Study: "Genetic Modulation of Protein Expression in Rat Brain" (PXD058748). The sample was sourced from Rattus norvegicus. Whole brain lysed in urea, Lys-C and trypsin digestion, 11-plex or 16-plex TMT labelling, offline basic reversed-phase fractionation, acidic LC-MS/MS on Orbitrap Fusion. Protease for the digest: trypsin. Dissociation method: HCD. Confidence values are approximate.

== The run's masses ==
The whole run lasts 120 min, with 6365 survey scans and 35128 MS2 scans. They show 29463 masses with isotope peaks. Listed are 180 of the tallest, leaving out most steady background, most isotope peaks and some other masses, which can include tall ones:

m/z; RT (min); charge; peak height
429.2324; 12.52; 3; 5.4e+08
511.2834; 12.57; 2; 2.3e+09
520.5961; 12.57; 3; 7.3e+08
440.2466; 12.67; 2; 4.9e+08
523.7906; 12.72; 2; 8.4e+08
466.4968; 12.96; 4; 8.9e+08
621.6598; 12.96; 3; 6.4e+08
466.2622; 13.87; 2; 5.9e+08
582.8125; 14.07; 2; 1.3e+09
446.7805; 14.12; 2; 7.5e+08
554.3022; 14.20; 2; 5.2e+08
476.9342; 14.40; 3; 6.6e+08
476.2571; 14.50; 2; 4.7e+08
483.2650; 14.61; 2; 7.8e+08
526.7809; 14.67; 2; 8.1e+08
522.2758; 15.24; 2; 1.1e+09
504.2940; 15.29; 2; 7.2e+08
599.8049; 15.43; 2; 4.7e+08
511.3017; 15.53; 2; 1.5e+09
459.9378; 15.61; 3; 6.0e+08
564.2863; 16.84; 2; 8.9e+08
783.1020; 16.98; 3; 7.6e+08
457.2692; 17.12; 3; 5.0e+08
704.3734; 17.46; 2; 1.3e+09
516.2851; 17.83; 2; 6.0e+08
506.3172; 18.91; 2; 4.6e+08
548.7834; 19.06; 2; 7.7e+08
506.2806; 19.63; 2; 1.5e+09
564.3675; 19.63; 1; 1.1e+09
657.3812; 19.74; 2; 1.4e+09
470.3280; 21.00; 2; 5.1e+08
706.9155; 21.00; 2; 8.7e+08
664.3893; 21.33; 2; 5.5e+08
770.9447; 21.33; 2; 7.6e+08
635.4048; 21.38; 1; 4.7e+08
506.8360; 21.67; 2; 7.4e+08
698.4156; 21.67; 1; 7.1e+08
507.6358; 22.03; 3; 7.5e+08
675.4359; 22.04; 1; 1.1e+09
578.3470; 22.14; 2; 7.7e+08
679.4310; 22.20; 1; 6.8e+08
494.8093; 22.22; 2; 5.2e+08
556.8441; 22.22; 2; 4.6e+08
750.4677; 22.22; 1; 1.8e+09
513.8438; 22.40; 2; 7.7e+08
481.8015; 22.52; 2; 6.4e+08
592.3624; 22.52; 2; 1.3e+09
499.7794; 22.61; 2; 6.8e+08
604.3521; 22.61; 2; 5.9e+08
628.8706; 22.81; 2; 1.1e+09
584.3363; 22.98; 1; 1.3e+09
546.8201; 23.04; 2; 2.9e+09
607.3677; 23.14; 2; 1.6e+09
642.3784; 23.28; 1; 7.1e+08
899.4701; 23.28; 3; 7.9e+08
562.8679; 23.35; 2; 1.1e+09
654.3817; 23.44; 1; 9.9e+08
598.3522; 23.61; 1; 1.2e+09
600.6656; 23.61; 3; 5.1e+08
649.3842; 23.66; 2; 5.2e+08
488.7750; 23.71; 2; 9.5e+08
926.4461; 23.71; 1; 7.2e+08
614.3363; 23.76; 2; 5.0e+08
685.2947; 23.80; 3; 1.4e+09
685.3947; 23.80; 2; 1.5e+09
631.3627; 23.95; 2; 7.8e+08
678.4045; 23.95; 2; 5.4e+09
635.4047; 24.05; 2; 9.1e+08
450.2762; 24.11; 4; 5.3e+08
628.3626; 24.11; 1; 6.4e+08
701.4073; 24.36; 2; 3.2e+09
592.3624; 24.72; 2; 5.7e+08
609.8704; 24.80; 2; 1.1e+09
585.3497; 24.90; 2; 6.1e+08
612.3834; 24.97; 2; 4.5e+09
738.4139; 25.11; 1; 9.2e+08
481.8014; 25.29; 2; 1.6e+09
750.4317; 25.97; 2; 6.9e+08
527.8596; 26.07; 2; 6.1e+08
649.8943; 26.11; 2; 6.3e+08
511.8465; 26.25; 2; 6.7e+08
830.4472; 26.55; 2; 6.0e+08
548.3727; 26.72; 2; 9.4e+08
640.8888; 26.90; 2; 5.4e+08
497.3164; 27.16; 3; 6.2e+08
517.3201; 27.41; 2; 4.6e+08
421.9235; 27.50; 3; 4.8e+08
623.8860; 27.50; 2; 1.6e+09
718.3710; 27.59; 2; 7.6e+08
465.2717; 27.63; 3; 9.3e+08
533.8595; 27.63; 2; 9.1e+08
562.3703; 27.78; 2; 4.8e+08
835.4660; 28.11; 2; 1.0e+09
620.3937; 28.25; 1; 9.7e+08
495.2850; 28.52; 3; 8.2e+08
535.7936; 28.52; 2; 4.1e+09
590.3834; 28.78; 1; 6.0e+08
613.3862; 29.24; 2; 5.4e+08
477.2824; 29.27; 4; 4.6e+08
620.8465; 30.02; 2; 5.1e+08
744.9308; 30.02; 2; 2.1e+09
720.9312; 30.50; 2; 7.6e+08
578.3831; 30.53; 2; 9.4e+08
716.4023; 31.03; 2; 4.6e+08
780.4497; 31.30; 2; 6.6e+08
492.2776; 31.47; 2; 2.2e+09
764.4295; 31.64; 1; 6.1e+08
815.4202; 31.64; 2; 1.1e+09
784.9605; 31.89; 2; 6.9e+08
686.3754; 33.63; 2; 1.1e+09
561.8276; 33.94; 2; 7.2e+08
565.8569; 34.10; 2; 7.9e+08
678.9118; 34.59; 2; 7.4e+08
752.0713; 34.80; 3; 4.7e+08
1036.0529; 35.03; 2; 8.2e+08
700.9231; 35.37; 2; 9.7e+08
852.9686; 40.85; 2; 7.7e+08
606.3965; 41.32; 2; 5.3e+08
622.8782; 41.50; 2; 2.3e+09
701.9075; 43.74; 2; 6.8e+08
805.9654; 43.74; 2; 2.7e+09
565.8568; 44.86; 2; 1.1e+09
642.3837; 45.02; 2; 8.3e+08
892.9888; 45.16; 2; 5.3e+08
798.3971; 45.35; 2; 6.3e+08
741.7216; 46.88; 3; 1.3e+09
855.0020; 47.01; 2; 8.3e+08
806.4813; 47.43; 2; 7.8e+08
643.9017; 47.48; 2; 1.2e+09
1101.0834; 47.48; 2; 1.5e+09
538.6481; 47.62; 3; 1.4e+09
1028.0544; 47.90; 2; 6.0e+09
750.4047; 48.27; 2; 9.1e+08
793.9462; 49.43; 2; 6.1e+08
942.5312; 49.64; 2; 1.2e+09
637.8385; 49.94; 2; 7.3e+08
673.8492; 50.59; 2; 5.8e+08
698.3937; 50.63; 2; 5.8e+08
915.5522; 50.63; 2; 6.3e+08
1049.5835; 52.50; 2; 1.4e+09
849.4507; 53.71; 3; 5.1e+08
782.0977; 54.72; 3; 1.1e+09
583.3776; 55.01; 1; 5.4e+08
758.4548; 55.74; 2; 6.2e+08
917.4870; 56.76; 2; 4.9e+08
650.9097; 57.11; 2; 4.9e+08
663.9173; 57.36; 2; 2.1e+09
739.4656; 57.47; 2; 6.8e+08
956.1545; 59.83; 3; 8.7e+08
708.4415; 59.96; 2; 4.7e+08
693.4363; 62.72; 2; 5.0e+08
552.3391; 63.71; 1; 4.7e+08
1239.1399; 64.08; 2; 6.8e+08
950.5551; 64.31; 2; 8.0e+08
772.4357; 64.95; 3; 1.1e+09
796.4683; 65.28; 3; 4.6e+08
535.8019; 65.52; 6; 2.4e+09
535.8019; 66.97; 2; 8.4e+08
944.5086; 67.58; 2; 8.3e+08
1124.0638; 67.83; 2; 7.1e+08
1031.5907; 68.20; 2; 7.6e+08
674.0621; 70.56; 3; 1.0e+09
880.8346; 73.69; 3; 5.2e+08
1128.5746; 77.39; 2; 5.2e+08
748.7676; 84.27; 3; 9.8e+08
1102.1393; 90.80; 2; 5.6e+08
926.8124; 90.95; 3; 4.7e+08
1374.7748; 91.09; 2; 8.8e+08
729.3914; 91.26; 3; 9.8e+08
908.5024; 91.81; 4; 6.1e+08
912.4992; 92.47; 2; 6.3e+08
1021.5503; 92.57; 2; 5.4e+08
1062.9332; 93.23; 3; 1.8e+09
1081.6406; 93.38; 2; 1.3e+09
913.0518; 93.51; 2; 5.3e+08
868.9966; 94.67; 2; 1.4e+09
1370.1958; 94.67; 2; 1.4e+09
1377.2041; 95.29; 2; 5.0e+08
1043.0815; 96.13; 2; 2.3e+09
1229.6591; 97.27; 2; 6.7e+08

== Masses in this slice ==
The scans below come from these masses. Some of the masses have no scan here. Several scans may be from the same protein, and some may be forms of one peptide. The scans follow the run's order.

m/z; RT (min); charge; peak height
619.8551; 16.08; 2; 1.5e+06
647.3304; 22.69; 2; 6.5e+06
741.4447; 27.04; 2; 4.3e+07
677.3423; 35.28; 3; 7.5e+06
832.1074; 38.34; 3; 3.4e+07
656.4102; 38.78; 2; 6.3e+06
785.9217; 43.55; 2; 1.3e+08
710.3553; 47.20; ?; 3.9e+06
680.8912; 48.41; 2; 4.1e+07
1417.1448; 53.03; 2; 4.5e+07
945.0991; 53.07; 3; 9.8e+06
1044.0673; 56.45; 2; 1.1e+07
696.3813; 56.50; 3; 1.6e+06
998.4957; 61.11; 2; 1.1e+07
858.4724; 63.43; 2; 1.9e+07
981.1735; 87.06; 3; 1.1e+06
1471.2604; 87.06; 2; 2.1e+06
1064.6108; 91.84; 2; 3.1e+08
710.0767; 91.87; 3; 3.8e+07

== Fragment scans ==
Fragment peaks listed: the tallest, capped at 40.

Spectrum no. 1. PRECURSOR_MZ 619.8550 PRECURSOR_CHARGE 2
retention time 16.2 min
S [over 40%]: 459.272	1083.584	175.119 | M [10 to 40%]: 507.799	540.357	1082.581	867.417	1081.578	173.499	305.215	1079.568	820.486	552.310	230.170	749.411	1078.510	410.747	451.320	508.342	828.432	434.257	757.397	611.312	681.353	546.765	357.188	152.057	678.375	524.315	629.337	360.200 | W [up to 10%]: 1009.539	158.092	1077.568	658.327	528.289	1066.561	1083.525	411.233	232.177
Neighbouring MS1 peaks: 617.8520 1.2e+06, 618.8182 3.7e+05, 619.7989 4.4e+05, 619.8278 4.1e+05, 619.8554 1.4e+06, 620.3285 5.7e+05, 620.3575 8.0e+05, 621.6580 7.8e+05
Leading candidate: (+304.21)-NTTGALTTR
Est. probability: 90%
Source protein: P-type phospholipid transporter (Abcb1a, A0A9K3Y745)
Identified fragments:
158.092	y1-NH3
175.119	y1
305.215	intact tag
360.200	y7++
678.375	b4
749.411	b5

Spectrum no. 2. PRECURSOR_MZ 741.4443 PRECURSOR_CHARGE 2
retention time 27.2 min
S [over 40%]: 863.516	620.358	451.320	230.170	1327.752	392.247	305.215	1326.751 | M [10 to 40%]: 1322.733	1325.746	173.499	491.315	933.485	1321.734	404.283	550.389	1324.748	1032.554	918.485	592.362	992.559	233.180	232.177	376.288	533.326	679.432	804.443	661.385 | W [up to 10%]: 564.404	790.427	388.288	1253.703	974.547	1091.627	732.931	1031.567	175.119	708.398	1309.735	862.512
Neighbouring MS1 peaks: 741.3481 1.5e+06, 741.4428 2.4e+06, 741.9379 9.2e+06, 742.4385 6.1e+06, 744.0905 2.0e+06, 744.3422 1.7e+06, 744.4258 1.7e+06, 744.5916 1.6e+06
Leading candidate: (+304.21)-VEQEQIK(+304.21)
Est. probability: 99%
Source protein: Pleckstrin homology domain-containing family D member 1 (Plekhd1, B1WBU8)
Identified fragments:
305.215	intact tag
376.288	a1
404.283	b1
451.320	y1
533.326	b2
564.404	y2
661.385	b3
732.931	parent-NH3++
790.427	b4
918.485	b5
1031.567	b6
Probable co-eluting peptide: (+304.21)-SVEPSEVK(+304.21)/2 at m/z 741.94, with b2 491.315, y2 550.389, b3 620.358, y3 679.432, b5 804.443, y5 863.516, b6 933.485, y6 992.559, b7 1032.554, y7 1091.627

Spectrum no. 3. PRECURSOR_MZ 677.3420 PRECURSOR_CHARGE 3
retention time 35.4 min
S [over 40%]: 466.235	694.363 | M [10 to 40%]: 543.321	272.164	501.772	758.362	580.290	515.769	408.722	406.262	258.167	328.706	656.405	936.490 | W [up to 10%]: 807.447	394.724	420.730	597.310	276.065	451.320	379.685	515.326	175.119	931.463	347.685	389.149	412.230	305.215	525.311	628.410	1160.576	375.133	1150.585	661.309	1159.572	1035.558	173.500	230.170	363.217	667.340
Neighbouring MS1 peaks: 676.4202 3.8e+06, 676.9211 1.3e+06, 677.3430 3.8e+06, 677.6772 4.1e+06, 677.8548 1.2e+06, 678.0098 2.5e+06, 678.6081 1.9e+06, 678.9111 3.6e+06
Leading candidate: (+304.21)-THLC(+57.02)DVEIPGQGPM(+15.99)R
Est. probability: 99%
Source protein: Deaminated glutathione amidase (Nit1, Q7TQ94)
Identified fragments:
175.119	y1
272.164	b2++
276.065	int C(+57.02)D
305.215	intact tag
328.706	b3++
347.685	y7-CH4SO++
375.133	int C(+57.02)DV
379.685	y7++
389.149	int LC(+57.02)D
406.262	b1
408.722	b4++
412.230	y4-CH4SO
466.235	b5++
515.326	a2
515.769	b6++
525.311	b2-H2O
543.321	b2
580.290	b7++
597.310	y6-CH4SO
628.410	a3
656.405	b3
661.309	y6
694.363	y7-CH4SO
758.362	y7
807.447	y8-CH4SO
931.463	b5
936.490	y9-CH4SO
1035.558	y10-CH4SO
1150.585	y11-CH4SO
1159.572	b7
1160.576	b7 M+1

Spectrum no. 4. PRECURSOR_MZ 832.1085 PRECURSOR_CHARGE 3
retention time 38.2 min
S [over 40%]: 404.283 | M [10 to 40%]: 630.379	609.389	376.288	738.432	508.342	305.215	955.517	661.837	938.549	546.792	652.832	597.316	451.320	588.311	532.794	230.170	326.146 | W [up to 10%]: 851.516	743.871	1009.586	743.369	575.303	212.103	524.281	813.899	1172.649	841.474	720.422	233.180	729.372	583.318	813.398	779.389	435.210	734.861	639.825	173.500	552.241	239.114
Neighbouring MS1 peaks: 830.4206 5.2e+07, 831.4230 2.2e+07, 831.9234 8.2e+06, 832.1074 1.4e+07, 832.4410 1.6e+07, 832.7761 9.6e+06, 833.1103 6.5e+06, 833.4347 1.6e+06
Leading candidate: (+304.21)-VPEPNNHTEYASIETGK(+304.21)
Est. probability: 99%
Source protein: Tyrosine-protein phosphatase non-receptor type substrate 1 (Sirpa, P97710)
Identified fragments:
212.103	int PN
239.114	int HT
305.215	intact tag
326.146	int PNN
376.288	a1
404.283	b1
451.320	y1
508.342	y2
546.792	b7++
552.241	int PEPNN
588.311	b8-H2O++
597.316	b8++
609.389	y3
630.379	b3
652.832	b9-H2O++
661.837	b9++
720.422	y4-H2O
734.861	b10-NH3++
738.432	y4
743.369	b10++
743.871	b10++ M+1
813.398	b12-H2O++
813.899	b12-H2O++ M+1
841.474	b5
851.516	y5
938.549	y6
955.517	b6
1009.586	y7
1172.649	y8

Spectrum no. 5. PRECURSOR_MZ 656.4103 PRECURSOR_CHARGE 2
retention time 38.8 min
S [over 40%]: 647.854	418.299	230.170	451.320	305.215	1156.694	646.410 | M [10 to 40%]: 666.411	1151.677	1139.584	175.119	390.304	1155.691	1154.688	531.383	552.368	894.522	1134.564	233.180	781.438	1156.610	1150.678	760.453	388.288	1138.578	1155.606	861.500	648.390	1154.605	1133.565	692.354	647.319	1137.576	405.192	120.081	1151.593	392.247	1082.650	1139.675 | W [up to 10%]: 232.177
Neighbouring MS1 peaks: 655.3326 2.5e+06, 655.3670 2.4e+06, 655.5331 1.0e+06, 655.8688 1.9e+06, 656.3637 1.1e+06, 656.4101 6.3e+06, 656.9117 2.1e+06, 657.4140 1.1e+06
Leading candidate: (+304.21)-LLSDGAK(+304.21)
Est. probability: 60%
Identified fragments:
305.215	intact tag
390.304	a1
418.299	b1
451.320	y1
531.383	b2
781.438	y5
861.500	b6
894.522	y6

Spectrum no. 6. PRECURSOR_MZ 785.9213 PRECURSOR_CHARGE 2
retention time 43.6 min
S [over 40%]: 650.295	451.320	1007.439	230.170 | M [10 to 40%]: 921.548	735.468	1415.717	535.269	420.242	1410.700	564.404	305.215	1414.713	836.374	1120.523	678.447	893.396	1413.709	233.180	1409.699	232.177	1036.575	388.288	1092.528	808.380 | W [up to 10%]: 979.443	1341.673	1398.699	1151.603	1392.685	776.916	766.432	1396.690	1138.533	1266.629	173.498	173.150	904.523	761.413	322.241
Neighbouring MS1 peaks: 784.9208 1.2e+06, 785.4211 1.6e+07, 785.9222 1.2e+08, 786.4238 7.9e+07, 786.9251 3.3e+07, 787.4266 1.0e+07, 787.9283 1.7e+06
Leading candidate: (+304.21)-DDDWGNIK(+304.21)
Est. probability: 99%
Source protein: Ubiquitin carboxyl-terminal hydrolase (Usp14, Q5U2N2)
Identified fragments:
305.215	intact tag
420.242	b1
451.320	y1
535.269	b2
564.404	y2
650.295	b3
678.447	y3
735.468	y4
776.916	parent-H2O++
808.380	a4
836.374	b4
893.396	b5
904.523	y5-NH3
921.548	y5
979.443	a6
1007.439	b6
1036.575	y6
1092.528	a7
1120.523	b7
1151.603	y7

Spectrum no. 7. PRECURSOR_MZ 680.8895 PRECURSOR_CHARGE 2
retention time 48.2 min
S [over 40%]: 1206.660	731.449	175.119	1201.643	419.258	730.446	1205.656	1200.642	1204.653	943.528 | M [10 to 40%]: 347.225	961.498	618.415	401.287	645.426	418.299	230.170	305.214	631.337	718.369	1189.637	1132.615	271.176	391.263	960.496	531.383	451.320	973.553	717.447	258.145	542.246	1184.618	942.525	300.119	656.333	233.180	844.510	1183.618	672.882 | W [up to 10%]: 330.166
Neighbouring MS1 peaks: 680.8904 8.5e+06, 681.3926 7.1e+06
Leading candidate: (+304.21)-NPDSLELIR
Est. probability: 99%
Source protein: Argininosuccinate lyase (Asl, P20673)
Identified fragments:
175.119	y1
271.176	y2-NH3
300.119	int PDS
305.214	intact tag
330.166	int SLE
391.263	a1
401.287	y3
419.258	b1
542.246	int PDSLE
631.337	b3
718.369	b4
730.446	y6
942.525	y8
960.496	b6

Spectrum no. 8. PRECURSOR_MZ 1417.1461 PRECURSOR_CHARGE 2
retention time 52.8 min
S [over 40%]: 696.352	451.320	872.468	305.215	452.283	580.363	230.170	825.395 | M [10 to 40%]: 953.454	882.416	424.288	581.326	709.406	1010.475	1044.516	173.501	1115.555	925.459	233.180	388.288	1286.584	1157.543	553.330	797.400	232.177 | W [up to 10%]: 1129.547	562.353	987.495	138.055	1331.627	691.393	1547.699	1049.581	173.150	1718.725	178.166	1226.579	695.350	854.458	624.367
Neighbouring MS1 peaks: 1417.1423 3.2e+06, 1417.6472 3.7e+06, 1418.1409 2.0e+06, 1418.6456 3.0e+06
Leading candidate: (+304.21)-FEDEGAGFEESSEAGDYEEK(+304.21)
Est. probability: 99%
Source protein: Microtubule-associated protein 1B (Map1b, P15205)
Identified fragments:
305.215	intact tag
424.288	a1
451.320	y1
452.283	b1
553.330	a2
562.353	y2-H2O
580.363	y2
581.326	b2
691.393	y3-H2O
696.352	b3
709.406	y3
797.400	a4
825.395	b4
854.458	y4-H2O
872.468	y4
882.416	b5
925.459	a6
953.454	b6
987.495	y5
1010.475	b7
1044.516	y6
1115.555	y7
1129.547	a8
1157.543	b8
1226.579	y8-H2O
1286.584	b9
1331.627	y9
1547.699	y11
1718.725	b13

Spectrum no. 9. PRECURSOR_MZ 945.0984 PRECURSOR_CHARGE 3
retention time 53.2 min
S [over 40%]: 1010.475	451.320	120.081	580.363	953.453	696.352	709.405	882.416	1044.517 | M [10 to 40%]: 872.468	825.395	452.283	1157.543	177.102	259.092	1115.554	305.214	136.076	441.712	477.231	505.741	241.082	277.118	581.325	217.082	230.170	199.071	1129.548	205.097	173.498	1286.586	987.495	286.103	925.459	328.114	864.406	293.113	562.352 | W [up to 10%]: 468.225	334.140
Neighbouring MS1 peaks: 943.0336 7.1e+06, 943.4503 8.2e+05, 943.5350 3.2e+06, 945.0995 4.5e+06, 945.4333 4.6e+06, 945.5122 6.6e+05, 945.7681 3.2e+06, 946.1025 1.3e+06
Same neutral mass as scan 8, at another charge and at about the same time. Shared peaks include that scan's b9, y1, y2, y3, y4, y5, y6 and y7.
Leading candidate: (+304.21)-FEDEGAGFEESSEAGDYEEK(+304.21)
Est. probability: 99%
Source protein: Microtubule-associated protein 1B (Map1b, P15205)
Identified fragments:
120.081	imm F
136.076	imm Y
177.102	int GF-CO
199.071	int ES-H2O
205.097	int GF
217.082	int ES
241.082	int EE-H2O
259.092	int EE
277.118	int FE
293.113	int YE
305.214	intact tag
334.140	int GFE
451.320	y1
452.283	b1
562.352	y2-H2O
580.363	y2
581.325	b2
696.352	b3
709.405	y3
825.395	b4
864.406	b5-H2O
872.468	y4
882.416	b5
925.459	a6
953.453	b6
987.495	y5
1010.475	b7
1044.517	y6
1115.554	y7
1129.548	a8
1157.543	b8
1286.586	b9

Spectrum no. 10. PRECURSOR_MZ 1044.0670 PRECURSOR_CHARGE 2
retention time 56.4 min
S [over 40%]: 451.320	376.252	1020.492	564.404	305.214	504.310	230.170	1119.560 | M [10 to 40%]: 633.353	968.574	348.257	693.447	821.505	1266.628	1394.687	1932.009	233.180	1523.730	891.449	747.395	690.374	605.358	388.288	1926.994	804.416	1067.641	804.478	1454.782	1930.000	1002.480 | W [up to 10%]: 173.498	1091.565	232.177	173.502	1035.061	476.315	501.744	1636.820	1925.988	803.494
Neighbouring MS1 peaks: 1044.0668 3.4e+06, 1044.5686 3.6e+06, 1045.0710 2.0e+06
Leading candidate: (+304.21)-AQEGGGSEVFQELK(+304.21)
Est. probability: 99%
Source protein: Protein FAM98A (Fam98a, Q5FWT1)
Identified fragments:
305.214	intact tag
348.257	a1
376.252	b1
451.320	y1
476.315	a2
504.310	b2
564.404	y2
605.358	a3
633.353	b3
690.374	b4
693.447	y3
747.395	b5
803.494	y4-H2O
804.416	b6
804.478	y4-NH3
821.505	y4
891.449	b7
968.574	y5
1002.480	b8-H2O
1020.492	b8
1035.061	parent-H2O++
1067.641	y6
1091.565	a9
1119.560	b9
1266.628	b10
1394.687	b11
1454.782	y11
1523.730	b12
1636.820	b13

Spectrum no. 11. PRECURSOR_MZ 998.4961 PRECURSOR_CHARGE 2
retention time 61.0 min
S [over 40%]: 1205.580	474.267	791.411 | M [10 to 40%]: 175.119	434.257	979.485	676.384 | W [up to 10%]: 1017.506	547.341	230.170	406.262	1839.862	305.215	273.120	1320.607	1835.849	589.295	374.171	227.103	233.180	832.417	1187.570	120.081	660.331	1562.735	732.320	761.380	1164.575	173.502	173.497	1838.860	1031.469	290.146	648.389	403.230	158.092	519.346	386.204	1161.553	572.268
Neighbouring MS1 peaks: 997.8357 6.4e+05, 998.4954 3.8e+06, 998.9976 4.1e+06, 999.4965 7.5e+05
Leading candidate: (+304.21)-ELEDPEFATADALDR
Est. probability: 99%
Source protein: Spermatogenesis associated, serine-rich 2 (Spats2, A0A8I6ANK6)
Identified fragments:
120.081	imm F
158.092	y1-NH3
175.119	y1
227.103	int PE
273.120	y2-NH3
290.146	y2
305.215	intact tag
374.171	int PEF
386.204	y3-NH3
403.230	y3
406.262	a1
434.257	b1
474.267	y4
519.346	a2
547.341	b2
572.268	y5-NH3
589.295	y5
648.389	a3
660.331	y6
676.384	b3
761.380	y7
791.411	b4
832.417	y8
979.485	y9
1017.506	b6
1164.575	b7
1187.570	y11-H2O
1205.580	y11
1320.607	y12
1562.735	y14

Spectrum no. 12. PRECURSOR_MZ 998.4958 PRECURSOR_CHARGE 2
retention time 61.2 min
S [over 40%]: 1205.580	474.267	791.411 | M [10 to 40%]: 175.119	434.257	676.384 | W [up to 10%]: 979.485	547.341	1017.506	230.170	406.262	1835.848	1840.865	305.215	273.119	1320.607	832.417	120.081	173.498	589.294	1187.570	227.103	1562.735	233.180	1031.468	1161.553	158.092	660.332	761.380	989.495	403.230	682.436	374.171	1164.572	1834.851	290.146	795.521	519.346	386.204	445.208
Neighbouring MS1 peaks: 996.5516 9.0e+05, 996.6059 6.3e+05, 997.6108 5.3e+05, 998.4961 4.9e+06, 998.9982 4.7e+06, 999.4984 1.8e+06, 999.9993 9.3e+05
The same precursor as scan 11 and at about the same time. The peaks in common include scan 11's y5, y6, y7, y8, y9, y11, y12 and y14.
Leading candidate: (+304.21)-ELEDPEFATADALDR
Est. probability: 99%
Source protein: Spermatogenesis associated, serine-rich 2 (Spats2, A0A8I6ANK6)
Identified fragments:
120.081	imm F
158.092	y1-NH3
175.119	y1
227.103	int PE
273.119	y2-NH3
290.146	y2
305.215	intact tag
374.171	int PEF
386.204	y3-NH3
403.230	y3
406.262	a1
434.257	b1
445.208	int PEFA
474.267	y4
519.346	a2
547.341	b2
589.294	y5
660.332	y6
676.384	b3
761.380	y7
791.411	b4
832.417	y8
979.485	y9
989.495	parent-H2O++
1017.506	b6
1164.572	b7
1187.570	y11-H2O
1205.580	y11
1320.607	y12
1562.735	y14

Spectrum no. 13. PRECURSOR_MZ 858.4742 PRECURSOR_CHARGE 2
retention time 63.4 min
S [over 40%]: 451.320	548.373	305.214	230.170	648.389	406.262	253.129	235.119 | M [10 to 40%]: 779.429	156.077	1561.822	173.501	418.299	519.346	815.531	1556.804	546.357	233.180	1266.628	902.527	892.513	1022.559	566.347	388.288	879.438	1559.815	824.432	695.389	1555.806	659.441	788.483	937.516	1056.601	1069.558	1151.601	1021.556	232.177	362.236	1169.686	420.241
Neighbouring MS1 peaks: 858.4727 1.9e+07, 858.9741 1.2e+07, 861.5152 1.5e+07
Leading candidate: (+304.21)-TLEMLEEDK(+304.21)
Est. probability: 99%
Source protein: Pleckstrin homology domain-containing family D member 1 (Plekhd1, B1WBU8)
Identified fragments:
305.214	intact tag
406.262	b1
451.320	y1
519.346	b2
566.347	y2
648.389	b3
695.389	y3
779.429	b4
824.432	y4
892.513	b5
937.516	y5
1021.556	b6

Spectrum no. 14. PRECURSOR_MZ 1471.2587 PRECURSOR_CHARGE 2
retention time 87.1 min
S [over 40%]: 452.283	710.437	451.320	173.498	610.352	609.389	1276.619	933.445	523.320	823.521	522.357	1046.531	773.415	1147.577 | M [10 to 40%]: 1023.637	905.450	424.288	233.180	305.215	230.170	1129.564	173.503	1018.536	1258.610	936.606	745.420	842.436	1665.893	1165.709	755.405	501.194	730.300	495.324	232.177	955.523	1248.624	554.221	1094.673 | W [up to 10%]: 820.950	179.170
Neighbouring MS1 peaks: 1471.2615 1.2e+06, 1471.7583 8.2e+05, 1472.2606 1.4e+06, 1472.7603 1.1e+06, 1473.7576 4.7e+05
Leading candidate: (+304.21)-FASYC(+57.02)LTEPGSGSDAASLLTSAK(+304.21)
Est. probability: 99%
Source protein: Isobutyryl-CoA dehydrogenase, mitochondrial (Acad8, A0A8I5ZQL5)
Identified fragments:
305.215	intact tag
424.288	a1
451.320	y1
452.283	b1
495.324	a2
501.194	int PGSGSD
522.357	y2
523.320	b2
609.389	y3
610.352	b3
710.437	y4
745.420	a4
755.405	b4-H2O
773.415	b4
823.521	y5
905.450	a5
933.445	b5
936.606	y6
1018.536	a6
1023.637	y7
1046.531	b6
1094.673	y8
1129.564	b7-H2O
1147.577	b7
1165.709	y9
1248.624	a8
1258.610	b8-H2O
1276.619	b8
1665.893	y15

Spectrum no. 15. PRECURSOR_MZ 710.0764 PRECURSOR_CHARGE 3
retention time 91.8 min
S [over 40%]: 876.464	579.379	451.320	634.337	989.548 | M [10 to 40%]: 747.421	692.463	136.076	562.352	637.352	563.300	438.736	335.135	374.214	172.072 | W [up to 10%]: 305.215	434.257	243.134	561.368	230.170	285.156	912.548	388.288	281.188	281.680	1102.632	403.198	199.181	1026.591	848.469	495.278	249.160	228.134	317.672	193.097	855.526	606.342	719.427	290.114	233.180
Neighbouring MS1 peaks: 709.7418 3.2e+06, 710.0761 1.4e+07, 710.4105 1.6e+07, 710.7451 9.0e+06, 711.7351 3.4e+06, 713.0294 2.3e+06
Leading candidate: (+304.21)-EEALELINGYIQK(+304.21)
Est. probability: 99%
Source protein: Peptidyl-prolyl cis-trans isomerase (Pin1, B0BNL2)
Identified fragments:
136.076	imm Y
172.072	int NG
228.134	int IN
243.134	int LE
281.680	y2-NH3++
285.156	int ING
305.215	intact tag
335.135	int NGY
434.257	b1
451.320	y1
561.368	y2-H2O
562.352	y2-NH3
563.300	b2
579.379	y2
606.342	a3
634.337	b3
692.463	y3
719.427	a4
747.421	b4
848.469	a5
855.526	y4
876.464	b5
912.548	y5
989.548	b6
1026.591	y6
1102.632	b7

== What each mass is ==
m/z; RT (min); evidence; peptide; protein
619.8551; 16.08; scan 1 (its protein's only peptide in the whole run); (+304.21)-NTTGALTTR; Abcb1a (rests on one peptide)
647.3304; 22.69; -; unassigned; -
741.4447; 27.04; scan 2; (+304.21)-VEQEQIK(+304.21); Plekhd1
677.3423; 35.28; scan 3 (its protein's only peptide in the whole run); (+304.21)-THLC(+57.02)DVEIPGQGPM(+15.99)R; Nit1 (rests on one peptide)
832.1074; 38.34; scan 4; (+304.21)-VPEPNNHTEYASIETGK(+304.21); Sirpa
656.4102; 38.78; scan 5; (+304.21)-LLSDGAK(+304.21) (uncertain); -
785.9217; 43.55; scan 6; (+304.21)-DDDWGNIK(+304.21); Usp14
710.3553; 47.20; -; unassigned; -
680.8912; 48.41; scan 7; (+304.21)-NPDSLELIR; Asl
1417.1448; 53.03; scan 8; (+304.21)-FEDEGAGFEESSEAGDYEEK(+304.21); Map1b
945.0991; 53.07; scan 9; (+304.21)-FEDEGAGFEESSEAGDYEEK(+304.21); Map1b
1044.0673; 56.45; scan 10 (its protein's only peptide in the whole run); (+304.21)-AQEGGGSEVFQELK(+304.21); Fam98a (rests on one peptide)
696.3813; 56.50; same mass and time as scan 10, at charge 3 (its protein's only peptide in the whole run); (+304.21)-AQEGGGSEVFQELK(+304.21); Fam98a (rests on one peptide)
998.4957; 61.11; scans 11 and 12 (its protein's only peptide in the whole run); (+304.21)-ELEDPEFATADALDR; Spats2 (rests on one peptide)
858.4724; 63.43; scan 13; (+304.21)-TLEMLEEDK(+304.21); Plekhd1
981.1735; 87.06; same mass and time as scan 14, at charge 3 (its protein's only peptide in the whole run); (+304.21)-FASYC(+57.02)LTEPGSGSDAASLLTSAK(+304.21); Acad8 (rests on one peptide)
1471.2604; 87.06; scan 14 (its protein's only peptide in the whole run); (+304.21)-FASYC(+57.02)LTEPGSGSDAASLLTSAK(+304.21); Acad8 (rests on one peptide)
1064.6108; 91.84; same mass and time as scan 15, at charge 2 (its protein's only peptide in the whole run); (+304.21)-EEALELINGYIQK(+304.21); Pin1 (rests on one peptide)
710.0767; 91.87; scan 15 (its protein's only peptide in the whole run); (+304.21)-EEALELINGYIQK(+304.21); Pin1 (rests on one peptide)

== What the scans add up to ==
- Scans 2 and 13: 2 peptides of Pleckstrin homology domain-containing family D member 1 (Plekhd1, B1WBU8). These scans cover residues 210-216 and 257-265 of its 505 residues.